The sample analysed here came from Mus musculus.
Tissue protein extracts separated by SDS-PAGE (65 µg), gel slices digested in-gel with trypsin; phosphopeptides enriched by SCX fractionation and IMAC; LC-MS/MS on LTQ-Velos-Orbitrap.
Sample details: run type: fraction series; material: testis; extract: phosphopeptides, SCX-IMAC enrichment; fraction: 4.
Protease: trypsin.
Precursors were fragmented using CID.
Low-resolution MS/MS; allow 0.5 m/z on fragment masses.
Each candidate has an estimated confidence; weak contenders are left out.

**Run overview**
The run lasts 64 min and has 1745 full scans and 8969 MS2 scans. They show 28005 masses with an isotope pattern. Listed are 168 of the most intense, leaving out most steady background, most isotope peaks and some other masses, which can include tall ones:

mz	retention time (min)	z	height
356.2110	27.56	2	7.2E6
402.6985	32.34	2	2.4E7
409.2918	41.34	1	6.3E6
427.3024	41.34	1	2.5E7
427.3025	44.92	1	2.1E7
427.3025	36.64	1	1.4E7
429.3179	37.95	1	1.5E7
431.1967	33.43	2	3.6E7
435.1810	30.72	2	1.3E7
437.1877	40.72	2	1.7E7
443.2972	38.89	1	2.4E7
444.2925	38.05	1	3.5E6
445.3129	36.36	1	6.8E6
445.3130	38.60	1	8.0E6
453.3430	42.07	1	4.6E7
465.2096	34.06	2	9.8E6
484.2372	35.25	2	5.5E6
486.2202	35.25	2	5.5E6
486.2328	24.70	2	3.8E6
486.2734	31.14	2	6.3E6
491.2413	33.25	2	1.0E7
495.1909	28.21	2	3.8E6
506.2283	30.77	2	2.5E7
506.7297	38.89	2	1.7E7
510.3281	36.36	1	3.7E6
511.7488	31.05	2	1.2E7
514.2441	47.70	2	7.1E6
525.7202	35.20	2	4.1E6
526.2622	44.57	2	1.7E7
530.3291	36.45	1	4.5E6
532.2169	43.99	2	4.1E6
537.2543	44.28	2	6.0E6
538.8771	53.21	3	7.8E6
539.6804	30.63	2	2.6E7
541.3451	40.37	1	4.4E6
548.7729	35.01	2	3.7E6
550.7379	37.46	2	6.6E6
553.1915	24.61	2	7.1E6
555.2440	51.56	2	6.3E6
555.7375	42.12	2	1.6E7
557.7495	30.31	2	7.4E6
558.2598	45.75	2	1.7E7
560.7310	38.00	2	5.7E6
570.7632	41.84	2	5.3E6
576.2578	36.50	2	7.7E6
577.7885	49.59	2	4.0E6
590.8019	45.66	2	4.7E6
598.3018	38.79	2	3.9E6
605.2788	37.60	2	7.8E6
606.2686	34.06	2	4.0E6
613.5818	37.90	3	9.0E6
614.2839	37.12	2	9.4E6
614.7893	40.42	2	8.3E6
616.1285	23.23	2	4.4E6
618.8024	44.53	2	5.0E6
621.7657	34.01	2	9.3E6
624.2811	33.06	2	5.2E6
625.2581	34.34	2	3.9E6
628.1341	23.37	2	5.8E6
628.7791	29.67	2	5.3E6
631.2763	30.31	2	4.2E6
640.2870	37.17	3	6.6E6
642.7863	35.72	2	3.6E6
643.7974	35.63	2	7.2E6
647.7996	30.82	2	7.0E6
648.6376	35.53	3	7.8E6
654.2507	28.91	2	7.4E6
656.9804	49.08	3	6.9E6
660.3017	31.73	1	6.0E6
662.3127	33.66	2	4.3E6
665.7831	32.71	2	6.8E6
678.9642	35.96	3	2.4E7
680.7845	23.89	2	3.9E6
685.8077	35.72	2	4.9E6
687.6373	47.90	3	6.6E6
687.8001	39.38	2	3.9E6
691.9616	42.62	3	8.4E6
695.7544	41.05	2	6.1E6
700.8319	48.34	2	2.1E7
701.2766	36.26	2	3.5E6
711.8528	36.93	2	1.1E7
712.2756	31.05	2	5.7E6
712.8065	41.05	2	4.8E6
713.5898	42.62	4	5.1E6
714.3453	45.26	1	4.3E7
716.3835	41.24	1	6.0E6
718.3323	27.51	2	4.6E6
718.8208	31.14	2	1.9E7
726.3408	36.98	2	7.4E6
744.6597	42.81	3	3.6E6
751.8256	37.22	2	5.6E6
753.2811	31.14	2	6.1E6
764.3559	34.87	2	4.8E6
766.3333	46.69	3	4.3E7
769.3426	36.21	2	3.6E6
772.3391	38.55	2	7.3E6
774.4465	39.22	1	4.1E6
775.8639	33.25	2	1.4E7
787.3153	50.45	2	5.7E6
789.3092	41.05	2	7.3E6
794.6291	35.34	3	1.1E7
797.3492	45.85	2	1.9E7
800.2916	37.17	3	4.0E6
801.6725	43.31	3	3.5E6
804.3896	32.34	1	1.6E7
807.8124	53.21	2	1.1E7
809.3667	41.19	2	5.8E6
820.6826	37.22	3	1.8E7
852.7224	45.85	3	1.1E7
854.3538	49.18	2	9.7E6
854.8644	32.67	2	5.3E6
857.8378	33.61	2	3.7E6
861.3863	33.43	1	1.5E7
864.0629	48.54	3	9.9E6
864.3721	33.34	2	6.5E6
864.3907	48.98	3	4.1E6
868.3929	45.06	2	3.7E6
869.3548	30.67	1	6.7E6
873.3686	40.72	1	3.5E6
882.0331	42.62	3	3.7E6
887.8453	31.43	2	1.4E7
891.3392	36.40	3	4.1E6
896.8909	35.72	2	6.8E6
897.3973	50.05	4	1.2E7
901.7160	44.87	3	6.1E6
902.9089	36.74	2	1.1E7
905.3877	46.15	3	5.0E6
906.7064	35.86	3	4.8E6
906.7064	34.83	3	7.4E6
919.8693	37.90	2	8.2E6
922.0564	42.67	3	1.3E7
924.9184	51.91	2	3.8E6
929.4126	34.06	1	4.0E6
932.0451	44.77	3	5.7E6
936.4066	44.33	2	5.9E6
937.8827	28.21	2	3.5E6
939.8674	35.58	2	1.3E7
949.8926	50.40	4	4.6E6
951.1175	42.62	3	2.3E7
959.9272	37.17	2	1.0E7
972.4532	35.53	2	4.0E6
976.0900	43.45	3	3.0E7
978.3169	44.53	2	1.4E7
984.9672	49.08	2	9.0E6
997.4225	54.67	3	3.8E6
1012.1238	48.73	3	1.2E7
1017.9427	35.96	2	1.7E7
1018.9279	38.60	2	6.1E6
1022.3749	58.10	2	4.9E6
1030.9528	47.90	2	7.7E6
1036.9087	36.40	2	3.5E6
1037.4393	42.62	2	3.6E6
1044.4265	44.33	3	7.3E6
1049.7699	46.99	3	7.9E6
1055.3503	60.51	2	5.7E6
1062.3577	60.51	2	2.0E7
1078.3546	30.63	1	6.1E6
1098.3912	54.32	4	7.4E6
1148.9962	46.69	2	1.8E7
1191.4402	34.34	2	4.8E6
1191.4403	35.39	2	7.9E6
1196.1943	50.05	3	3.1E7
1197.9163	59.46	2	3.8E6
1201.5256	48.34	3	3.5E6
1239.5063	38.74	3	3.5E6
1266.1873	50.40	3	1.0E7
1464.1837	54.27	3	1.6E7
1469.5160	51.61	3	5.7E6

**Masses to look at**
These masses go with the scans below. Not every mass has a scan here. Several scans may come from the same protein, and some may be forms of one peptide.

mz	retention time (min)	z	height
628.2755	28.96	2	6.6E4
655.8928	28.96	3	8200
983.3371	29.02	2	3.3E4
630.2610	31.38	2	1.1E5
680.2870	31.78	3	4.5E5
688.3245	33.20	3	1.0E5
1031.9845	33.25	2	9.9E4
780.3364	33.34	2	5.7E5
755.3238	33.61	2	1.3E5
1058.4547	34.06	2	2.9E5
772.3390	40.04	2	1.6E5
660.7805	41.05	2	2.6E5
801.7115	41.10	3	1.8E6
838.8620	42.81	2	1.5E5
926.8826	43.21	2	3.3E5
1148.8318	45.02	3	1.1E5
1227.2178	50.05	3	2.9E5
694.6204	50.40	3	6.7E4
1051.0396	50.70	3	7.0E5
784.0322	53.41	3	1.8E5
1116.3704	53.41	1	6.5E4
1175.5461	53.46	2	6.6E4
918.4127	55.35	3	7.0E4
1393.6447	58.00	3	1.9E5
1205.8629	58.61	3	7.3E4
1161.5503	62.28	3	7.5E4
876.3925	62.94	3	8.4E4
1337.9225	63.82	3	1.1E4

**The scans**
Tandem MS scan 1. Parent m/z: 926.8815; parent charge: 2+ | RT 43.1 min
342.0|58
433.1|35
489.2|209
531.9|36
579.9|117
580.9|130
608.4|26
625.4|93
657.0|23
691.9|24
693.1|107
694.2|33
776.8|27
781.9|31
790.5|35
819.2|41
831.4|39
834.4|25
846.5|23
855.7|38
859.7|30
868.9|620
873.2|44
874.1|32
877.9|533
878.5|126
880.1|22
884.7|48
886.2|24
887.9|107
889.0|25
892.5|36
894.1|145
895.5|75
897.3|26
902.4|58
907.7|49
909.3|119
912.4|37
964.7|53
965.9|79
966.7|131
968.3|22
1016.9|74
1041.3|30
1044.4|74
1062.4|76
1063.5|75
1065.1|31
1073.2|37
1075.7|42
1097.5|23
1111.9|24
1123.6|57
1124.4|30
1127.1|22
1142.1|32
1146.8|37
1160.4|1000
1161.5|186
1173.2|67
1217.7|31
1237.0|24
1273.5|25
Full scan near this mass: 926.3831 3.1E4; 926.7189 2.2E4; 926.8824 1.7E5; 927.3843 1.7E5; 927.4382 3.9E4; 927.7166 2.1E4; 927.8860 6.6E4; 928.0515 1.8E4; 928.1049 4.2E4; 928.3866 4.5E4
Interpreted peaks: 625.4 = y5, 1160.4 = y10, 580.9 = y10^2, 1273.5 = y11, 433.1 = b3, 579.9 = b4, 693.1 = b5, 1062.4 = y10-98, 877.9 = parent-98^2, 1161.5 = y10 iso1
Best candidate: [+42.0106]-TEC[+57.0215]FLPPSSS[+79.9663]PSEHR (0.70) or [+42.0106]-TEC[+57.0215]FLPPSS[+79.9663]SPSEHR (0.15) or [+42.0106]-TEC[+57.0215]FLPPS[+79.9663]SSPSEHR (0.10)
Protein: RalA-binding protein 1 (Ralbp1, Q62172)

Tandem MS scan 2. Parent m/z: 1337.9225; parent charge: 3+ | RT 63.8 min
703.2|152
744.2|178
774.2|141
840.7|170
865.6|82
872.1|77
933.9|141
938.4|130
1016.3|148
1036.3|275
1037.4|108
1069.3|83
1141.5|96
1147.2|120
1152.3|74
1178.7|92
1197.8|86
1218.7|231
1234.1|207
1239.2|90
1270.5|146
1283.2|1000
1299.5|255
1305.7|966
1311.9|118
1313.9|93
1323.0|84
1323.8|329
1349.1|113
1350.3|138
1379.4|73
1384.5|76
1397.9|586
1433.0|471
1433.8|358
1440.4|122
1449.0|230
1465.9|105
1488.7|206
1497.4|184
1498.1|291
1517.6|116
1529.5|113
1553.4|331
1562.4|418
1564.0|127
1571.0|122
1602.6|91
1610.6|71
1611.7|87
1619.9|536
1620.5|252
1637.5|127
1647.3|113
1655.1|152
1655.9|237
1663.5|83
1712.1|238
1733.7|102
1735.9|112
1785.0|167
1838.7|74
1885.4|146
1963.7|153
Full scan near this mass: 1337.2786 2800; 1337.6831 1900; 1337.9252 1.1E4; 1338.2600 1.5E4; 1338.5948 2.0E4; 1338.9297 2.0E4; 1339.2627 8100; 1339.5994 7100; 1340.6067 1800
Interpreted peaks: 1036.3 = y9, 1610.6 = y14, 1397.9 = y25^2, 1433.0 = y26^2, 1498.1 = y27^2, 1562.4 = y28^2, 1619.9 = y29^2, 1655.1 = y30^2, 1712.1 = y31^2, 703.2 = b6, 774.2 = b7, 1218.7 = b11, 1517.6 = b14, 938.4 = y9-98, 1069.3 = y20-98^2, 1384.5 = y26-98^2, 1449.0 = y27-98^2, 1553.4 = y28-18^2, 1571.0 = y29-98^2, 1016.3 = b19-98^2, 1283.2 = y24-98^2 or y23^2, 1305.7 = parent-98^3, 1037.4 = y9 iso1
Best candidate: DQAQFLADEEAMPALFS[+79.9663]ALSVSSTERTPPSS[+79.9663]SEQPK (0.10) or DQAQFLADEEAMPALFS[+79.9663]ALSVSSTERTPPS[+79.9663]SSEQPK (0.10) or DQAQFLADEEAMPALFS[+79.9663]ALSVSSTERTPPSSS[+79.9663]EQPK (0.10) or DQAQFLADEEAMPALFSALS[+79.9663]VSSTERTPPSS[+79.9663]SEQPK (0.05) or another sequence or form (0.65)
Protein: Scm polycomb group protein like 2 (Scml2, B1AVB2), if the peptide is right

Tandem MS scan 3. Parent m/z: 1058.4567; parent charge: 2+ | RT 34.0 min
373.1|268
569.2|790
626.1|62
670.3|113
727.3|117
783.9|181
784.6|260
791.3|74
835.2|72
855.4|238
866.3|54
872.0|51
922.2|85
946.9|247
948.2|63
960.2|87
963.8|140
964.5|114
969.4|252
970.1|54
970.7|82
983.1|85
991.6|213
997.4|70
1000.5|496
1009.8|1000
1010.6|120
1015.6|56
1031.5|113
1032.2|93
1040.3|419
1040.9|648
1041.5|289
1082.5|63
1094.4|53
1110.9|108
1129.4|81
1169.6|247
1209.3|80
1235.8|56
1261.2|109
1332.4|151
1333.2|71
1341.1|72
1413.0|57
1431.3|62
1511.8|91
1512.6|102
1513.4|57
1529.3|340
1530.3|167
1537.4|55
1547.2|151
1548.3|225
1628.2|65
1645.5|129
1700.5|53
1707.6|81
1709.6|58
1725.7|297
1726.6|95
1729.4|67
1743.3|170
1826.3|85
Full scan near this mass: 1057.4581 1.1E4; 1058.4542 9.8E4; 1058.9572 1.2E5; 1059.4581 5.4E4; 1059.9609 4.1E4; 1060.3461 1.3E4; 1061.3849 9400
Interpreted peaks: 373.1 = y3, 569.2 = y5, 670.3 = y6, 727.3 = y7, 855.4 = y9, 969.4 = y10, 1082.5 = y11, 1169.6 = y12, 964.5 = y18^2, 1332.4 = b12, 872.0 = y17-98^2, 1645.5 = b17-98, 1725.7 = b17-18, 1009.8 = parent-98^2, 1333.2 = b12 iso1, 1726.6 = b17-18 iso1
Best candidate: TSSTC[+57.0215]S[+79.9663]NESLNAGGTPVTPR (0.30) or TSS[+79.9663]TC[+57.0215]SNESLNAGGTPVTPR (0.30) or TSST[+79.9663]C[+57.0215]SNESLNAGGTPVTPR (0.20) or TS[+79.9663]STC[+57.0215]SNESLNAGGTPVTPR (0.10)
Protein: TBC1 domain family member 4 (Tbc1d4, Q8BYJ6)

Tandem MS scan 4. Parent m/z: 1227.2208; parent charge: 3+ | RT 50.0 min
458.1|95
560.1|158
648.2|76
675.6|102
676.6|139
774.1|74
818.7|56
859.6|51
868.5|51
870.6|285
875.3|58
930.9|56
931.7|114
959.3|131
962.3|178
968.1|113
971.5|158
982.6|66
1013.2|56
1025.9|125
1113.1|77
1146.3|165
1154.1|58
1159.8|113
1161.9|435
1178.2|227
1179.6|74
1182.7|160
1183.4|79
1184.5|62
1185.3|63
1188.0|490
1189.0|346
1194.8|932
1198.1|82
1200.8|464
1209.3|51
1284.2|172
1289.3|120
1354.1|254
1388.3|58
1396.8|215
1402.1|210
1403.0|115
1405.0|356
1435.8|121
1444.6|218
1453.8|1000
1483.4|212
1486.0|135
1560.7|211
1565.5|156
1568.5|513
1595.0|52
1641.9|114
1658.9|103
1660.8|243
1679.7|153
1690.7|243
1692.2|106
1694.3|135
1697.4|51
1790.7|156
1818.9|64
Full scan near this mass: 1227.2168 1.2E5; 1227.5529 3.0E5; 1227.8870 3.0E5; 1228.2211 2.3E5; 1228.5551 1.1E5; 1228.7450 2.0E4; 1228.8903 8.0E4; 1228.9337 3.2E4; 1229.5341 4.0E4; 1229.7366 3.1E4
Interpreted peaks: 1453.8 = y26^2, 1560.7 = y28^2, 1690.7 = y30^2, 1790.7 = y32^2, 875.3 = b8, 1658.9 = b15, 1200.8 = b21^2, 1284.2 = b22^2, 1182.7 = y12-98, 868.5 = y16-18^2, 1354.1 = y25-98^2, 1405.0 = y26-98^2, 1444.6 = y26-18^2, 1568.5 = y29-98^2, 1161.9 = y32-98^3, 1641.9 = y30-98^2 or b15-17, 1194.8 = parent-98^3
Best candidate: VAEFNNVTPLSEEEVTS[+79.9663]VKDMS[+79.9663]PSAETEAPLAK (0.15) or VAEFNNVTPLSEEEVTSVKDMS[+79.9663]PSAET[+79.9663]EAPLAK (0.10) or VAEFNNVTPLS[+79.9663]EEEVTS[+79.9663]VKDMSPSAETEAPLAK (0.10) or VAEFNNVTPLS[+79.9663]EEEVTSVKDMS[+79.9663]PSAETEAPLAK (0.10) or another sequence or form (0.55)
Protein: Microtubule-associated protein 4 (Map4, P27546), if the peptide is right

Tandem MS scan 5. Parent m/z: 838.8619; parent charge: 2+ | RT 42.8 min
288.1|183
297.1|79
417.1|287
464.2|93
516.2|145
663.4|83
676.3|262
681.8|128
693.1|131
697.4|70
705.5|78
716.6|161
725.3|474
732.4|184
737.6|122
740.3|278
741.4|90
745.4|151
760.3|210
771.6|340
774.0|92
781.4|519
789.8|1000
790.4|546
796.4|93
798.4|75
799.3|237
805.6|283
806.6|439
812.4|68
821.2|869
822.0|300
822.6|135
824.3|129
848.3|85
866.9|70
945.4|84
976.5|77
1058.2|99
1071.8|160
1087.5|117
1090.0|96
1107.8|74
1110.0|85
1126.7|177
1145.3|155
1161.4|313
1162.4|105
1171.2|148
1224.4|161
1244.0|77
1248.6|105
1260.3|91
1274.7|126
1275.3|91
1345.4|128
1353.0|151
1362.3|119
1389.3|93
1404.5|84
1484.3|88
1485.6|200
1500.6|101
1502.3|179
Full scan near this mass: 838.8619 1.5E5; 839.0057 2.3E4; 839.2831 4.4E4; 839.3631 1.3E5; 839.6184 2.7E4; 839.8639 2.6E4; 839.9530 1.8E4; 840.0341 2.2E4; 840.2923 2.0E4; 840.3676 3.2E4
Interpreted peaks: 288.1 = y2, 417.1 = y3, 663.4 = y5, 945.4 = y7, 1161.4 = y9, 1248.6 = y10, 681.8 = y12^2, 725.3 = y13^2, 1260.3 = b12, 1389.3 = b13, 812.4 = y6-18, 976.5 = y8-98, 1345.4 = y12-17, 676.3 = y13-98^2, 297.1 = b3-18, 516.2 = b6 or y4, 789.8 = parent-98^2
Best candidate: LNSGGSSEDS[+79.9663]FVEIR (0.90) or LNSGGSS[+79.9663]EDSFVEIR (0.05)
Protein: Optineurin (Optn, Q8K3K8)

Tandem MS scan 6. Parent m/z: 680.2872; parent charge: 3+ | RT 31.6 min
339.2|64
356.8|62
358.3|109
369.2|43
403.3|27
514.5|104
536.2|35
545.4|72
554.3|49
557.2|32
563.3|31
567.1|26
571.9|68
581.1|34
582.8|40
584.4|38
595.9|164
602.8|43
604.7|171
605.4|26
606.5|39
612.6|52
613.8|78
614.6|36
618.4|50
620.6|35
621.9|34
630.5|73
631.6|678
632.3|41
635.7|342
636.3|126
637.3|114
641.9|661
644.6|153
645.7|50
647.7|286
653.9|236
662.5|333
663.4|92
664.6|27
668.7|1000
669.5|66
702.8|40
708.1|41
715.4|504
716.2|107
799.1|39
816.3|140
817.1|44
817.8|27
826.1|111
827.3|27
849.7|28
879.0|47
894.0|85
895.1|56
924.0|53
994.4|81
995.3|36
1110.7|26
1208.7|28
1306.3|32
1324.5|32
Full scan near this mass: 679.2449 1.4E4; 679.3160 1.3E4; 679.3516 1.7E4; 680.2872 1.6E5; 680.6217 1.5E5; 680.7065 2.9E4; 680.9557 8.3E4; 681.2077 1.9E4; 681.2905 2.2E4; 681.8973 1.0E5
Interpreted peaks: 618.4 = y5, 715.4 = y6, 358.3 = y6^2, 816.3 = y7, 799.1 = y13^2, 849.7 = y14^2, 595.9 = y15^3, 994.4 = b8, 1324.5 = b11, 563.3 = b10-98^2, 613.8 = b11-98^2, 653.9 = b11-18^2, 662.5 = b12-98^2 or b11^2, 647.7 = parent-98^3, 716.2 = y6 iso1, 817.1 = y7 iso1, 995.3 = b8 iso1
Best candidate: SS[+79.9663]STRS[+79.9663]IDTQTPSVQER (0.10) or S[+79.9663]SSTRS[+79.9663]IDTQTPSVQER (0.10) or S[+79.9663]S[+79.9663]STRSIDTQTPSVQER (0.10) or SS[+79.9663]STRSIDT[+79.9663]QTPSVQER (0.10) or another sequence or form (0.60)
Protein: Glucocorticoid-induced transcript 1 protein (Glcci1, Q8K3I9), if the peptide is right

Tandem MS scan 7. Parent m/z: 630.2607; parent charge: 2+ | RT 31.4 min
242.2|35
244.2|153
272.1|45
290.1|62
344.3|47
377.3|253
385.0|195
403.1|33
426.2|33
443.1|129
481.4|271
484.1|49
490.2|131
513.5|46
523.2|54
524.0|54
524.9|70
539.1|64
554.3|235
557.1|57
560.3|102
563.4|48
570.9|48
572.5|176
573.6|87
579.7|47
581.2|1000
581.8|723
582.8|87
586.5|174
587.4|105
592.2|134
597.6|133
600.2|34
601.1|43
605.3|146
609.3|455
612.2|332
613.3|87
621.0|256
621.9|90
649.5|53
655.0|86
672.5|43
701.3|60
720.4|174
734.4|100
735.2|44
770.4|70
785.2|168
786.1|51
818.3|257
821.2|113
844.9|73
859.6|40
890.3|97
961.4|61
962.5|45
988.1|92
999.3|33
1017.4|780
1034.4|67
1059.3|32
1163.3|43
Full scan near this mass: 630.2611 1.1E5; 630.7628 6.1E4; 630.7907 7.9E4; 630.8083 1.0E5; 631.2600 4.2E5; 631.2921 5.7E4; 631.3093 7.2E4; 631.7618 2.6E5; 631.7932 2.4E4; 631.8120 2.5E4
Interpreted peaks: 290.1 = y2, 377.3 = y3, 490.2 = y4, 605.3 = y5, 734.4 = y6, 821.2 = y7, 988.1 = y8, 1059.3 = y9, 770.4 = b7, 890.3 = y8-98, 961.4 = y9-98, 481.4 = y9-98^2, 524.9 = y10-98^2, 557.1 = b6-98, 672.5 = b7-98, 785.2 = b8-98, 244.2 = a3, 581.2 = parent-98^2, 786.1 = b8-98 iso1, 962.5 = y9-98 iso1
Best candidate: LSAS[+79.9663]SEDISDR (0.85) or LSASS[+79.9663]EDISDR (0.10)
Protein: Mitogen-activated protein kinase kinase kinase 1 (Map3k1, P53349)

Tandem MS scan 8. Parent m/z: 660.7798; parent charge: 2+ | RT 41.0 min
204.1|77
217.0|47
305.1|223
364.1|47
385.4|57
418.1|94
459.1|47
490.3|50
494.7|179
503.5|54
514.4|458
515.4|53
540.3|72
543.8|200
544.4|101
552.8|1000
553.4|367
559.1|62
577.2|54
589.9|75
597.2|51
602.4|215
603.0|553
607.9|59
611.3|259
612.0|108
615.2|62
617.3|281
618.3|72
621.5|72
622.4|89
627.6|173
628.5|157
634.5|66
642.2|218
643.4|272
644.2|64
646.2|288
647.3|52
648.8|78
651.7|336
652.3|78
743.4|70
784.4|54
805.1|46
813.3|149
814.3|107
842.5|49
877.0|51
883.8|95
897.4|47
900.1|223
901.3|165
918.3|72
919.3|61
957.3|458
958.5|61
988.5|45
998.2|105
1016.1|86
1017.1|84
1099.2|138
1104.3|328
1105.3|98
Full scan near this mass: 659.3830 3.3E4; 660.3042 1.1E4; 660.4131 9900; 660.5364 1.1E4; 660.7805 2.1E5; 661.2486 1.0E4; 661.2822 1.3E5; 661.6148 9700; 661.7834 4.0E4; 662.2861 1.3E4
Interpreted peaks: 204.1 = y2, 305.1 = y3, 418.1 = y4, 646.2 = y6, 813.3 = y7, 957.3 = y9, 1104.3 = y10, 552.8 = y10^2, 617.3 = y11^2, 217.0 = b2, 364.1 = b3, 543.8 = y10-18^2, 577.2 = b6-98, 805.1 = b8-98, 918.3 = b9-98, 1099.2 = b10-18, 612.0 = parent-98^2, 651.7 = parent-18^2, 647.3 = y6 iso1, 1105.3 = y10 iso1
Best candidate: SEFGSS[+79.9663]PMLTGK (0.95)
Protein: BTB/POZ domain-containing protein 18 (Btbd18, A0A0A6YY25)

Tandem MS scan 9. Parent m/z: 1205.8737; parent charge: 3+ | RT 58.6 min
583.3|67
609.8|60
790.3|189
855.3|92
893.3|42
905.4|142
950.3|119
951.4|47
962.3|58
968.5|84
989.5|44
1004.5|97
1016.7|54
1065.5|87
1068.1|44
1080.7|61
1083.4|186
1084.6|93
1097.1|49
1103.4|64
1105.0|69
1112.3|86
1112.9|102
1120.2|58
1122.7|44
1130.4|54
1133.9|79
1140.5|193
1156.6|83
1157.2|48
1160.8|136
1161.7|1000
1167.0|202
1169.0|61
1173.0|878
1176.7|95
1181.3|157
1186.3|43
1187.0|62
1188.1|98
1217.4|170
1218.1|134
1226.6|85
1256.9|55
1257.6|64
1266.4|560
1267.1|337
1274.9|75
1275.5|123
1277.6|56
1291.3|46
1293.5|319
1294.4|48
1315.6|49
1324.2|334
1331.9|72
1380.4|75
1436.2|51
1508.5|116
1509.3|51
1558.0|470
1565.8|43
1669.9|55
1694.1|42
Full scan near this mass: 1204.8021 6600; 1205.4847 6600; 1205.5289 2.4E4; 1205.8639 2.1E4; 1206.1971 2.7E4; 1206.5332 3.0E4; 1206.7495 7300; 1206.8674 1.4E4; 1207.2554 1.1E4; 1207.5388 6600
Interpreted peaks: 790.3 = y6, 905.4 = y7, 1004.5 = y8, 1103.4 = y9, 609.8 = y10^2, 1112.9 = y18^2, 1161.7 = y19^2, 1218.1 = y20^2, 1266.4 = y21^2, 1324.2 = y22^2, 1380.4 = y23^2, 1558.0 = y26^2, 855.3 = b8, 968.5 = b9, 1083.4 = b10, 1293.5 = b12, 1169.0 = y20-98^2, 1565.8 = y27-98^2, 950.3 = b9-18, 1065.5 = b10-18, 1275.5 = b12-18 or y22-98^2, 1173.0 = parent-98^3, 1294.4 = b12 iso1
Best candidate: EVSANPEQLDPLPGS[+79.9663]S[+79.9663]EDEEIDVVDWTVEKK with an M+1 precursor (0.90)
Protein: BTB/POZ domain-containing protein 18 (Btbd18, A0A0A6YY25)

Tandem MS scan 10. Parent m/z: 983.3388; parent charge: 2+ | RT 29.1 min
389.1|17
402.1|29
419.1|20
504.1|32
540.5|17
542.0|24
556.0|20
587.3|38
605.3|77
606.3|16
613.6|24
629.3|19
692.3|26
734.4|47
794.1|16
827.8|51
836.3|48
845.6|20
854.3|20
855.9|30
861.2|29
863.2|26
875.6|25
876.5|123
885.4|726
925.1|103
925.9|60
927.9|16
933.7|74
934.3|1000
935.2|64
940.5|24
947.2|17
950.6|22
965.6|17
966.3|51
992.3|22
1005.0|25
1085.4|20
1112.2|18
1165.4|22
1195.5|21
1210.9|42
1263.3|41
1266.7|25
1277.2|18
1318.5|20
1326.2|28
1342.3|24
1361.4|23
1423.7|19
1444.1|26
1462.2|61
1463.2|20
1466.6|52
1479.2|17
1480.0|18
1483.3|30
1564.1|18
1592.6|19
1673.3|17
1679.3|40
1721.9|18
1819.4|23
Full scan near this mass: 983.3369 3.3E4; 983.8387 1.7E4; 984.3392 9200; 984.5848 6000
Interpreted peaks: 389.1 = y3, 504.1 = y4, 605.3 = y5, 734.4 = y6, 863.2 = y7, 992.3 = y8, 1326.2 = y10, 1679.3 = y13, 402.1 = b4, 1361.4 = b11, 1462.2 = b12, 1819.4 = b15, 587.3 = y5-18, 542.0 = b6-98, 876.5 = b8-98, 1005.0 = b9-98, 1263.3 = b11-98, 1444.1 = b12-18, 1479.2 = b13-98, 861.2 = b15-98^2, 934.3 = parent-98^2, 606.3 = y5 iso1, 1463.2 = b12 iso1, 1480.0 = b13-98 iso1
Best candidate: SAKDS[+79.9663]AS[+79.9663]S[+79.9663]EEETDLEK (0.85) or S[+79.9663]AKDSAS[+79.9663]S[+79.9663]EEETDLEK (0.05)
Protein: ESF1 homolog (Esf1, Q3V1V3)

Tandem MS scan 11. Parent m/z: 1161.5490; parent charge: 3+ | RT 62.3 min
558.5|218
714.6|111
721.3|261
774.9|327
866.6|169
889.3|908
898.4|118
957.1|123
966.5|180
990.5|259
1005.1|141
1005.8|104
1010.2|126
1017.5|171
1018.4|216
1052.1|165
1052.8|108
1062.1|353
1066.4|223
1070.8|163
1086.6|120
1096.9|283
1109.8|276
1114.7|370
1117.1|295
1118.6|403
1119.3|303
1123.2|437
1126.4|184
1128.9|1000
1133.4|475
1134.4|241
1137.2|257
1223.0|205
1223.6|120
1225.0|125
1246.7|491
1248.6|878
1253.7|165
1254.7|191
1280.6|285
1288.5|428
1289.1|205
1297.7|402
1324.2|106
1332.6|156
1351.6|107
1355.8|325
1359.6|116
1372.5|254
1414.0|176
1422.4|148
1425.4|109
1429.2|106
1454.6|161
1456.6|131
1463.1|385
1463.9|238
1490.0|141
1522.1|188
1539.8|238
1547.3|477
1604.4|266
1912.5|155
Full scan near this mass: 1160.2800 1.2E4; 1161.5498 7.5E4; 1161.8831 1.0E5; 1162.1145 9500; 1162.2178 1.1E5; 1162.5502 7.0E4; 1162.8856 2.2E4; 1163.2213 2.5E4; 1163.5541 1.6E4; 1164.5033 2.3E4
Interpreted peaks: 721.3 = y6, 889.3 = y8, 1018.4 = y9, 1133.4 = y10, 1246.7 = y11, 1359.6 = y12, 1066.4 = y18^2, 1123.2 = y19^2, 1062.1 = b17^2, 1118.6 = b18^2, 1297.7 = b21^2, 1463.1 = b24^2, 1604.4 = b27^2, 1456.6 = y13-17, 1017.5 = y18-98^2, 1253.7 = b11-98, 774.9 = b13-98^2, 1126.4 = b19-98^2, 1248.6 = b21-98^2, 1288.5 = b21-18^2, 1332.6 = b23-98^2, 1372.5 = b23-18^2, 1414.0 = b24-98^2, 1351.6 = y23^2 or b11, 1128.9 = parent-98^3
Best candidate: T[+79.9663]LLVNC[+57.0215]QNKSLS[+79.9663]QSFENLLDEPAYGLIQK (0.40) or T[+79.9663]LLVNC[+57.0215]QNKSLSQS[+79.9663]FENLLDEPAYGLIQK (0.30) or TLLVNC[+57.0215]QNKS[+79.9663]LS[+79.9663]QSFENLLDEPAYGLIQK (0.05) or TLLVNC[+57.0215]QNKS[+79.9663]LSQS[+79.9663]FENLLDEPAYGLIQK (0.05) or another sequence or form (0.20)
Protein: TBC1 domain family member 15 (Tbc1d15, Q9CXF4)

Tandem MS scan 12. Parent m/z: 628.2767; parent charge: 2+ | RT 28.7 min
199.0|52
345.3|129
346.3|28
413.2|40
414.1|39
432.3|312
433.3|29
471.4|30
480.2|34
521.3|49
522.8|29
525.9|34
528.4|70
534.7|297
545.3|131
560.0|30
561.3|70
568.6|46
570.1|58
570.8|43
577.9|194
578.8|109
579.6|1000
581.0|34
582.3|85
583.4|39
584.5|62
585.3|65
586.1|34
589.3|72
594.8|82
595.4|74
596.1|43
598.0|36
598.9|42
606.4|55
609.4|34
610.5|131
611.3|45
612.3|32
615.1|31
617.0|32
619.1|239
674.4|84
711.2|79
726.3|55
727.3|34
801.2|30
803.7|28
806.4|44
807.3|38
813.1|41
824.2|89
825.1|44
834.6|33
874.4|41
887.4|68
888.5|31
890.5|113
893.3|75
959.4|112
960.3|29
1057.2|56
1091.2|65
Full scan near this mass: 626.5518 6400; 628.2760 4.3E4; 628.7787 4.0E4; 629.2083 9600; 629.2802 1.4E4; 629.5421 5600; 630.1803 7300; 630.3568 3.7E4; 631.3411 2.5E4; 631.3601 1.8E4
Interpreted peaks: 345.3 = y3, 432.3 = y4, 545.3 = y5, 674.4 = y6, 890.5 = y8, 577.9 = y10^2, 199.0 = b2, 582.3 = b5, 711.2 = b6, 824.2 = b7, 528.4 = y5-17, 959.4 = y9-98, 480.2 = y9-98^2, 726.3 = b7-98, 893.3 = b8-18, 579.6 = parent-98^2, 619.1 = parent-18^2, 433.3 = y4 iso1, 583.4 = b5 iso1, 727.3 = b7-98 iso1, 825.1 = b7 iso1, 960.3 = y9-98 iso1
Best candidate: TPS[+79.9663]SEEISPTK (0.90) or TPSS[+79.9663]EEISPTK (0.10)
Protein: RalA-binding protein 1 (Ralbp1, Q62172)

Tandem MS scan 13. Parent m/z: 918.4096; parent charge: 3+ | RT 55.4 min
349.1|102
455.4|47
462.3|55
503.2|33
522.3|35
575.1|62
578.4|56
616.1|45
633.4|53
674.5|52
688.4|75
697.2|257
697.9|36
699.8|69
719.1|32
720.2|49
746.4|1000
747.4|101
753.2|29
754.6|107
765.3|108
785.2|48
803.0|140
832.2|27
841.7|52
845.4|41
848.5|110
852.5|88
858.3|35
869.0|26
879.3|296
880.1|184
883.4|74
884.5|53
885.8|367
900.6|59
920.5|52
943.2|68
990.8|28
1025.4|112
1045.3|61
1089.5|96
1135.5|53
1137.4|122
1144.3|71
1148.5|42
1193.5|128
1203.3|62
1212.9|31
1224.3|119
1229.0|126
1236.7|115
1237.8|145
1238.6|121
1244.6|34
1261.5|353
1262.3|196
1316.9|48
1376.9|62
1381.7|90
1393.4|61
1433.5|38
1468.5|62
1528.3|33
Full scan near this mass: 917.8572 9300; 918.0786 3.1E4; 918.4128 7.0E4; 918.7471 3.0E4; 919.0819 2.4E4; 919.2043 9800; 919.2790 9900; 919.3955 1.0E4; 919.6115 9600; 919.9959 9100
Interpreted peaks: 349.1 = y3, 462.3 = y4, 674.5 = y6, 1224.3 = y10, 746.4 = y13^2, 803.0 = y14^2, 1089.5 = y19^2, 1237.8 = y22^2, 1148.5 = b10, 1261.5 = b11, 765.3 = b14^2, 848.5 = b15^2, 697.2 = y13-98^2, 1244.6 = b11-17, 990.8 = b18-98^2, 1193.5 = b21-18^2, 1229.0 = y22-17^2 or y22-18^2, 885.8 = parent-98^3, 1262.3 = b11 iso1
Best candidate: FMVTPTKIDDIPGLS[+79.9663]DTS[+79.9663]PDLSSR with an M+1 precursor (0.85) or FMVTPTKIDDIPGLSDT[+79.9663]S[+79.9663]PDLSSR with an M+1 precursor (0.05)
Protein: Solute carrier family 12 member 6 (Slc12a6, Q924N4)

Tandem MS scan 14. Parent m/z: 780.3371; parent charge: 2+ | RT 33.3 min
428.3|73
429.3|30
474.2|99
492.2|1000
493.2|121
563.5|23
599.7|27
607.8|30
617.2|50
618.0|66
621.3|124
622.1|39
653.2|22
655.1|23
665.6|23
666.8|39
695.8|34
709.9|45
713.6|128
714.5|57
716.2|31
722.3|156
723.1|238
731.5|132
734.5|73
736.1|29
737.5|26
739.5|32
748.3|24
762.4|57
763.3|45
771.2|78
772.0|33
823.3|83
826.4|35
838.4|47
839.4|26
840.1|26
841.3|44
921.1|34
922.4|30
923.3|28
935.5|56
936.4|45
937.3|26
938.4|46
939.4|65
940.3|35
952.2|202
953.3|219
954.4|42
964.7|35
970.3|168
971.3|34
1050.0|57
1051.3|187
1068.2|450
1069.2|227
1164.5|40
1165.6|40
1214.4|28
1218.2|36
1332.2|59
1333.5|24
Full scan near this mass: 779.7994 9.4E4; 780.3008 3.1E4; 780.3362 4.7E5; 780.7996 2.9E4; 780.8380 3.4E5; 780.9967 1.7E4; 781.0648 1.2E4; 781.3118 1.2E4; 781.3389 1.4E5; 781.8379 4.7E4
Interpreted peaks: 492.2 = y4, 621.3 = y5, 734.5 = y6, 826.4 = b7, 939.4 = b8, 1068.2 = b9, 474.2 = y4-18, 716.2 = y6-18, 841.3 = b8-98, 922.4 = b8-17, 970.3 = b9-98, 1051.3 = b9-17, 1214.4 = b11-98, 731.5 = parent-98^2, 493.2 = y4 iso1, 622.1 = y5 iso1, 940.3 = b8 iso1, 971.3 = b9-98 iso1, 1069.2 = b9 iso1
Best candidate: NLNSS[+79.9663]TELEPM[+15.9949]TK (0.75) or NLNS[+79.9663]STELEPM[+15.9949]TK (0.15) or NLNSST[+79.9663]ELEPM[+15.9949]TK (0.05)
Protein: V-set and immunoglobulin domain-containing protein 1 (Vsig1, Q9D2J4)

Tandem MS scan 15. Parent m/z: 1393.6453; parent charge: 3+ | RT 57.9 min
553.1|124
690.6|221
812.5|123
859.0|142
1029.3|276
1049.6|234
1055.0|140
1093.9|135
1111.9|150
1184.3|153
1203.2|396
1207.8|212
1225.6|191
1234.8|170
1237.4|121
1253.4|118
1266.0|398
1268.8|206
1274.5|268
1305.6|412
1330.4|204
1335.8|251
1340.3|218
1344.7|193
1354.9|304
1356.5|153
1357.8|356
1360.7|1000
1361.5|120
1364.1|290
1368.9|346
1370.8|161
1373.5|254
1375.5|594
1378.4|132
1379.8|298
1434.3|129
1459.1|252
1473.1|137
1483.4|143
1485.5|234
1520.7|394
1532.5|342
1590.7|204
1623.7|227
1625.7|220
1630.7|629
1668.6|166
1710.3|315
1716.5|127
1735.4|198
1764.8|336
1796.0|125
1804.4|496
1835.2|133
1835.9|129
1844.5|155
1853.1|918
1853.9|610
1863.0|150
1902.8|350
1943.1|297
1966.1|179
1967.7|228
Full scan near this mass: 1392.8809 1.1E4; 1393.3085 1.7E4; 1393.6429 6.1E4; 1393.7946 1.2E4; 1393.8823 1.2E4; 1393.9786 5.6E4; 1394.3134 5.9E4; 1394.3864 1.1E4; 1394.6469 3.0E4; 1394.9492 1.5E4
Interpreted peaks: 1234.8 = y10, 1305.6 = y11, 1630.7 = y14, 1625.7 = y29^2, 1853.1 = y33^2, 1902.8 = y34^2, 859.0 = b16^2, 1379.8 = b26^2, 1473.1 = b28^2, 1207.8 = y11-98, 1796.0 = y32-18^2, 1844.5 = y33-18^2, 1375.5 = b13-17, 1049.6 = b20-18^2, 1225.6 = b24-98^2, 1370.8 = b26-18^2, 1967.7 = b37-98^2, 1274.5 = b24^2 or b25-98^2, 1804.4 = y33-98^2 or y32^2, 1360.7 = parent-98^3
Best candidate: GQSTVPPC[+57.0215]TAS[+79.9663]PEPVKAAEQMSTLPIDAPS[+79.9663]PLENLEQK with an M+1 precursor (0.80) or another sequence or form (0.20)
Protein: Microtubule-associated protein 4 (Map4, P27546), if the peptide is right

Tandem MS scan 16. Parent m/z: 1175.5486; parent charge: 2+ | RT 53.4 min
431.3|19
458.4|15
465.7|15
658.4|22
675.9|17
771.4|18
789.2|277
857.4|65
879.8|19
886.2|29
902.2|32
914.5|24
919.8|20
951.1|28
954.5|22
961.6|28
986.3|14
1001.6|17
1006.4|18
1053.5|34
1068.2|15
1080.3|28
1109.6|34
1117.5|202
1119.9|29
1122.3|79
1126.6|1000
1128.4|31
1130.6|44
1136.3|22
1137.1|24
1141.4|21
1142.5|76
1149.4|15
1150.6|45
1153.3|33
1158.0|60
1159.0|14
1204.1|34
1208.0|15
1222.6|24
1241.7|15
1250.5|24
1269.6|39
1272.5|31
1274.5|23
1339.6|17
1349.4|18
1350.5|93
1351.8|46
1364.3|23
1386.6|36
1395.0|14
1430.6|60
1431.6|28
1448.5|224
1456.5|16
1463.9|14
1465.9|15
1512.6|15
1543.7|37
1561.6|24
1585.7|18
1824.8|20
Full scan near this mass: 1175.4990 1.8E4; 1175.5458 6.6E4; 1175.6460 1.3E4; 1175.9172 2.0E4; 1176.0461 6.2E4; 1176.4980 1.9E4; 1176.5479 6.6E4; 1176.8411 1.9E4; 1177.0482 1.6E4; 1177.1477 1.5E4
Interpreted peaks: 857.4 = y7, 1153.3 = y9, 1250.5 = y10, 1448.5 = y12, 1561.6 = y13, 789.2 = b6, 902.2 = b7, 1136.3 = y9-17, 1350.5 = y12-98, 1430.6 = y12-18, 1543.7 = y13-18, 1053.5 = b18-98^2, 1126.6 = parent-98^2
Best candidate: [+42.0106]-MQEMNLLPTPES[+79.9663]PVTRQEK (0.95)
Protein: 26S proteasome regulatory subunit 6A (Psmc3, O88685)

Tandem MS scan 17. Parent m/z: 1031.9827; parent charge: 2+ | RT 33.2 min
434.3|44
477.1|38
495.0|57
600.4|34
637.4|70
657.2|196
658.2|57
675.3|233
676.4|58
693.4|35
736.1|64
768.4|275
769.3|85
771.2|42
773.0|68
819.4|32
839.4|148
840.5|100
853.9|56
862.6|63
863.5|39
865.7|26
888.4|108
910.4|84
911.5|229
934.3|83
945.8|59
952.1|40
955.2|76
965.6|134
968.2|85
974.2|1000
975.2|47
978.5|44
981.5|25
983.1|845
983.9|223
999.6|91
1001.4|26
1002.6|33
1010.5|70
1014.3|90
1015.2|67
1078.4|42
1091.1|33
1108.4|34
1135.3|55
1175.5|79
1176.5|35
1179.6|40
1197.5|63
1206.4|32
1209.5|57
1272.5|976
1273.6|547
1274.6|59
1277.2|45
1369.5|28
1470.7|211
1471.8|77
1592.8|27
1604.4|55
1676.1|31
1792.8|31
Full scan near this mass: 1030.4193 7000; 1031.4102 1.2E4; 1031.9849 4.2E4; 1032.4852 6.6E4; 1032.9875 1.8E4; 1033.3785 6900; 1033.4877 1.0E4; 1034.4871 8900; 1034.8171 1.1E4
Interpreted peaks: 600.4 = y5, 768.4 = y7, 839.4 = y8, 910.4 = y9, 981.5 = y10, 1175.5 = y12, 1272.5 = y13, 1470.7 = y15, 736.1 = y15^2, 819.4 = y16^2, 911.5 = y18^2, 888.4 = b9, 693.4 = b8-98, 1206.4 = b13-18, 1197.5 = b14-98, 983.1 = parent-98^2, 769.3 = y7 iso1, 840.5 = y8 iso1, 1176.5 = y12 iso1, 1273.6 = y13 iso1, 1471.8 = y15 iso1
Best candidate: GPSPSS[+79.9663]PTPPPAAAPAEQAPR (0.95)
Protein: Glucocorticoid-induced transcript 1 protein (Glcci1, Q8K3I9)

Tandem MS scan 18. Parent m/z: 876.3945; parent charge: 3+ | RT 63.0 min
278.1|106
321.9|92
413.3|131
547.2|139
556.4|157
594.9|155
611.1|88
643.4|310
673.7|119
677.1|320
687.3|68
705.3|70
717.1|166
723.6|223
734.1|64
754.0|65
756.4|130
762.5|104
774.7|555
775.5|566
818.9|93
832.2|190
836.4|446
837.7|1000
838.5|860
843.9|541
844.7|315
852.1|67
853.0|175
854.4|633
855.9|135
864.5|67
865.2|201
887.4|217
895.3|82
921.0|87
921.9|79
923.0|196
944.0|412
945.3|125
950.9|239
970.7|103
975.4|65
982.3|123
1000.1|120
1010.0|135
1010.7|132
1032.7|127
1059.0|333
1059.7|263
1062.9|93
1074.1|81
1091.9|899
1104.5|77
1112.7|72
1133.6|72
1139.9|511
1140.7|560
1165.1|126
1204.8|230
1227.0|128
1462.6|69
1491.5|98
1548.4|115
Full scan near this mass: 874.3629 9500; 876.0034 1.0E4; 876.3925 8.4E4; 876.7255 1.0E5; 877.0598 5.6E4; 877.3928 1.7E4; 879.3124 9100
Interpreted peaks: 556.4 = y4, 643.4 = y5, 756.4 = y6, 1548.4 = y12, 774.7 = y12^2, 1139.9 = y18^2, 854.4 = b7, 853.0 = b14^2, 1227.0 = b20^2, 413.3 = y7-98^2, 836.4 = b7-18, 762.5 = b13-18^2, 1104.5 = b19-98^2, 887.4 = y14^2 or b15-98^2, 944.0 = y15^2 or b16-98^2, 843.9 = parent-98^3
Best candidate: NSFYTQLPKPPS[+79.9663]TYS[+79.9663]LSSFFR (0.55) or NSFYTQLPKPPST[+79.9663]YS[+79.9663]LSSFFR (0.20) or NSFYTQLPKPPS[+79.9663]T[+79.9663]YSLSSFFR (0.10) or NSFYTQLPKPPSTY[+79.9663]S[+79.9663]LSSFFR (0.05)
Protein: Spermatogenesis-defective protein 39 homolog (Vipas39, Q8BGQ1)

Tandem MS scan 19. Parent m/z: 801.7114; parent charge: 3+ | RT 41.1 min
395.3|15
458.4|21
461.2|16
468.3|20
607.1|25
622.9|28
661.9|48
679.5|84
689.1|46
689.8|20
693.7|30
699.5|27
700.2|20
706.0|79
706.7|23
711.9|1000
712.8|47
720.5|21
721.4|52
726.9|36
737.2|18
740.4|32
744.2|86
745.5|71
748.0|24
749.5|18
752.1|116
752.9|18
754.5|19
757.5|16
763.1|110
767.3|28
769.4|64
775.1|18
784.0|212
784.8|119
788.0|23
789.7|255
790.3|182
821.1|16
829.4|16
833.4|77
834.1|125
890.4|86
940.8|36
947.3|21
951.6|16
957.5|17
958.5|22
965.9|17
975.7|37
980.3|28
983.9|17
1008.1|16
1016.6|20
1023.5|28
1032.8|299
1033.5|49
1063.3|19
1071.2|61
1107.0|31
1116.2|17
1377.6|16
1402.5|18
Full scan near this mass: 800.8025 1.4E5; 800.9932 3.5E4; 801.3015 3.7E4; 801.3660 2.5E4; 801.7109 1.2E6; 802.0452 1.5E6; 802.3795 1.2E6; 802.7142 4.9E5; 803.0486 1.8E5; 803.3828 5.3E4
Interpreted peaks: 458.4 = y4, 689.8 = y13^2, 740.4 = y14^2, 784.0 = y15^2, 833.4 = y16^2, 890.4 = y17^2, 940.8 = y18^2, 1032.8 = y20^2, 1033.5 = y9-17, 711.9 = y21-98^3, 706.7 = b15-98^2, 789.7 = b16-98^2
Best candidate: ATS[+79.9663]PSTLVSTGPSSRS[+79.9663]PATTLPK (0.60) or ATS[+79.9663]PSTLVSTGPSSRSPAT[+79.9663]TLPK (0.10) or ATS[+79.9663]PSTLVSTGPSS[+79.9663]RSPATTLPK (0.05) or ATS[+79.9663]PSTLVSTGPSSRSPATT[+79.9663]LPK (0.05) or another sequence or form (0.20)
Protein: Microtubule-associated protein 4 (Map4, P27546)

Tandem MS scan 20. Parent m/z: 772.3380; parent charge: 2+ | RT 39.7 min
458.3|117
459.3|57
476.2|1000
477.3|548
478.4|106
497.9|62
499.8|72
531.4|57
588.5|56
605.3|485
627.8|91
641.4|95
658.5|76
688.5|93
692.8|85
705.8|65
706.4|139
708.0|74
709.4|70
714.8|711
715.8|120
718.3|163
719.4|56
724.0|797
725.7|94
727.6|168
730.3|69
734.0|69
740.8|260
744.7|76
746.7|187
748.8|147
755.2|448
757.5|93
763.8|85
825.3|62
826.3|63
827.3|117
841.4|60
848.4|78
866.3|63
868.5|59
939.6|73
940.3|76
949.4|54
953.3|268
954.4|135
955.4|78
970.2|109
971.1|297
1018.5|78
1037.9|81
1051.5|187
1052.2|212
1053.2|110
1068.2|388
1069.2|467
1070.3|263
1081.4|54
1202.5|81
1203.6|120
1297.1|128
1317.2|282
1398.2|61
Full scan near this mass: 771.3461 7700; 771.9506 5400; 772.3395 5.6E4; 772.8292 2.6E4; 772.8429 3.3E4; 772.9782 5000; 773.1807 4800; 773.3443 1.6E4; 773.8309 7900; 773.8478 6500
Interpreted peaks: 476.2 = y4, 605.3 = y5, 718.3 = y6, 1202.5 = y10, 826.3 = b7, 1068.2 = b9, 706.4 = y12-18^2, 841.4 = b8-98, 970.2 = b9-98, 1051.5 = b9-17, 719.4 = y6 iso1
Best candidate: NLNSS[+79.9663]TELEPMTK (0.45) or NLNS[+79.9663]STELEPMTK (0.40) or NLNSST[+79.9663]ELEPMTK (0.15)
Protein: V-set and immunoglobulin domain-containing protein 1 (Vsig1, Q9D2J4)

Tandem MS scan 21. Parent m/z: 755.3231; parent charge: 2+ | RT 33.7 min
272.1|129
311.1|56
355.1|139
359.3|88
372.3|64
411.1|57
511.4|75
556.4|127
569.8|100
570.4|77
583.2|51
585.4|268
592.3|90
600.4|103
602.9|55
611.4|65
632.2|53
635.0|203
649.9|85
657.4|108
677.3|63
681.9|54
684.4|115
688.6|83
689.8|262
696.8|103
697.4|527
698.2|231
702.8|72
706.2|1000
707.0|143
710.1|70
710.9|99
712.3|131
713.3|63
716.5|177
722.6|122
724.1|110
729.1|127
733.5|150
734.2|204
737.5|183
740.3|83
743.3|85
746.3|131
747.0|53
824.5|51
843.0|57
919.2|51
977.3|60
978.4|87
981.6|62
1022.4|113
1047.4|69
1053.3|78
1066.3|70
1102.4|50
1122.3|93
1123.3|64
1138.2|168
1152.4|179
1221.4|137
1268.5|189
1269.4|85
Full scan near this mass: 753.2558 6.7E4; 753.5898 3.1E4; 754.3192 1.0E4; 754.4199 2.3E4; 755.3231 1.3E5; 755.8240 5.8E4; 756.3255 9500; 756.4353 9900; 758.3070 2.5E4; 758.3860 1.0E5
Interpreted peaks: 272.1 = y2, 359.3 = y3, 585.4 = y5, 1268.5 = y10, 635.0 = y10^2, 355.1 = b3, 1022.4 = b8, 977.3 = y8-18, 978.4 = y8-17, 649.9 = y11-98^2, 740.3 = b6-18, 1053.3 = b9-98, 1221.4 = b10-17, 706.2 = parent-98^2, 746.3 = parent-18^2, 1269.4 = y10 iso1
Best candidate: IQLC[+57.0215]QDS[+79.9663]PESPR (0.98)
Protein: BTB/POZ domain-containing protein 18 (Btbd18, A0A0A6YY25)

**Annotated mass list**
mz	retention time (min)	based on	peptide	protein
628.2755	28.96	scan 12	TPS[+79.9663]SEEISPTK (site uncertain)	Ralbp1
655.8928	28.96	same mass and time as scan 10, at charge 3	SAKDS[+79.9663]AS[+79.9663]S[+79.9663]EEETDLEK (site uncertain)	Esf1
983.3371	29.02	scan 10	SAKDS[+79.9663]AS[+79.9663]S[+79.9663]EEETDLEK (site uncertain)	Esf1
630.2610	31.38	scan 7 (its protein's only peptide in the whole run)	LSAS[+79.9663]SEDISDR (site uncertain)	Map3k1 (rests on one peptide)
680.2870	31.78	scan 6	SS[+79.9663]STRS[+79.9663]IDTQTPSVQER (only a guess)	Glcci1, if the peptide is right
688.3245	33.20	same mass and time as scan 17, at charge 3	GPSPSS[+79.9663]PTPPPAAAPAEQAPR	Glcci1
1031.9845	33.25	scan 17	GPSPSS[+79.9663]PTPPPAAAPAEQAPR	Glcci1
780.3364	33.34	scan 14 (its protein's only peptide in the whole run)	NLNSS[+79.9663]TELEPM[+15.9949]TK (site uncertain)	Vsig1 (rests on one peptide)
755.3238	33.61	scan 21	IQLC[+57.0215]QDS[+79.9663]PESPR	Btbd18
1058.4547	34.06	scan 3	TSSTC[+57.0215]S[+79.9663]NESLNAGGTPVTPR (site uncertain)	Tbc1d4
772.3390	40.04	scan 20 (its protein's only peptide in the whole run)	NLNSS[+79.9663]TELEPMTK (site uncertain)	Vsig1 (rests on one peptide)
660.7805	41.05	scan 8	SEFGSS[+79.9663]PMLTGK	Btbd18
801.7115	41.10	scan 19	ATS[+79.9663]PSTLVSTGPSSRS[+79.9663]PATTLPK (site uncertain)	Map4
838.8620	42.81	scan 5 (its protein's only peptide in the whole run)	LNSGGSSEDS[+79.9663]FVEIR (site uncertain)	Optn (rests on one peptide)
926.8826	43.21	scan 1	[+42.0106]-TEC[+57.0215]FLPPSSS[+79.9663]PSEHR (site uncertain)	Ralbp1
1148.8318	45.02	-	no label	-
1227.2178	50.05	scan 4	VAEFNNVTPLSEEEVTS[+79.9663]VKDMS[+79.9663]PSAETEAPLAK (only a guess)	Map4, if the peptide is right
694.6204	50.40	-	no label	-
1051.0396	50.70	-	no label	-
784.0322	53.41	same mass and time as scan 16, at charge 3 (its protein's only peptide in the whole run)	[+42.0106]-MQEMNLLPTPES[+79.9663]PVTRQEK	Psmc3 (rests on one peptide)
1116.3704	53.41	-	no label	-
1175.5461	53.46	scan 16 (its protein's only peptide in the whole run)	[+42.0106]-MQEMNLLPTPES[+79.9663]PVTRQEK	Psmc3 (rests on one peptide)
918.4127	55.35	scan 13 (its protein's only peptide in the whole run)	FMVTPTKIDDIPGLS[+79.9663]DTS[+79.9663]PDLSSR with an M+1 precursor (site uncertain)	Slc12a6 (rests on one peptide)
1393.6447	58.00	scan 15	GQSTVPPC[+57.0215]TAS[+79.9663]PEPVKAAEQMSTLPIDAPS[+79.9663]PLENLEQK with an M+1 precursor (uncertain)	Map4, if the peptide is right
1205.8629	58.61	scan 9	EVSANPEQLDPLPGS[+79.9663]S[+79.9663]EDEEIDVVDWTVEKK with an M+1 precursor	Btbd18
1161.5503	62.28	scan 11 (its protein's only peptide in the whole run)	T[+79.9663]LLVNC[+57.0215]QNKSLS[+79.9663]QSFENLLDEPAYGLIQK (site uncertain)	Tbc1d15 (rests on one peptide)
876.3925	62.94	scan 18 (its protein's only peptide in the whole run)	NSFYTQLPKPPS[+79.9663]TYS[+79.9663]LSSFFR (site uncertain)	Vipas39 (rests on one peptide)
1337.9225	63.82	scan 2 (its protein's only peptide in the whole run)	DQAQFLADEEAMPALFS[+79.9663]ALSVSSTERTPPSS[+79.9663]SEQPK (only a guess)	Scml2, if the peptide is right (rests on one peptide)

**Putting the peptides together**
- Scans 1 and 12: 2 peptides of RalA-binding protein 1 (Ralbp1, Q62172). These scans cover residues 2-16 and 27-37 of its 648 residues.
- Scans 8, 9 and 21: 3 peptides of BTB/POZ domain-containing protein 18 (Btbd18, A0A0A6YY25). These scans cover residues 408-419, 438-449 and 668-698 of its 723 residues.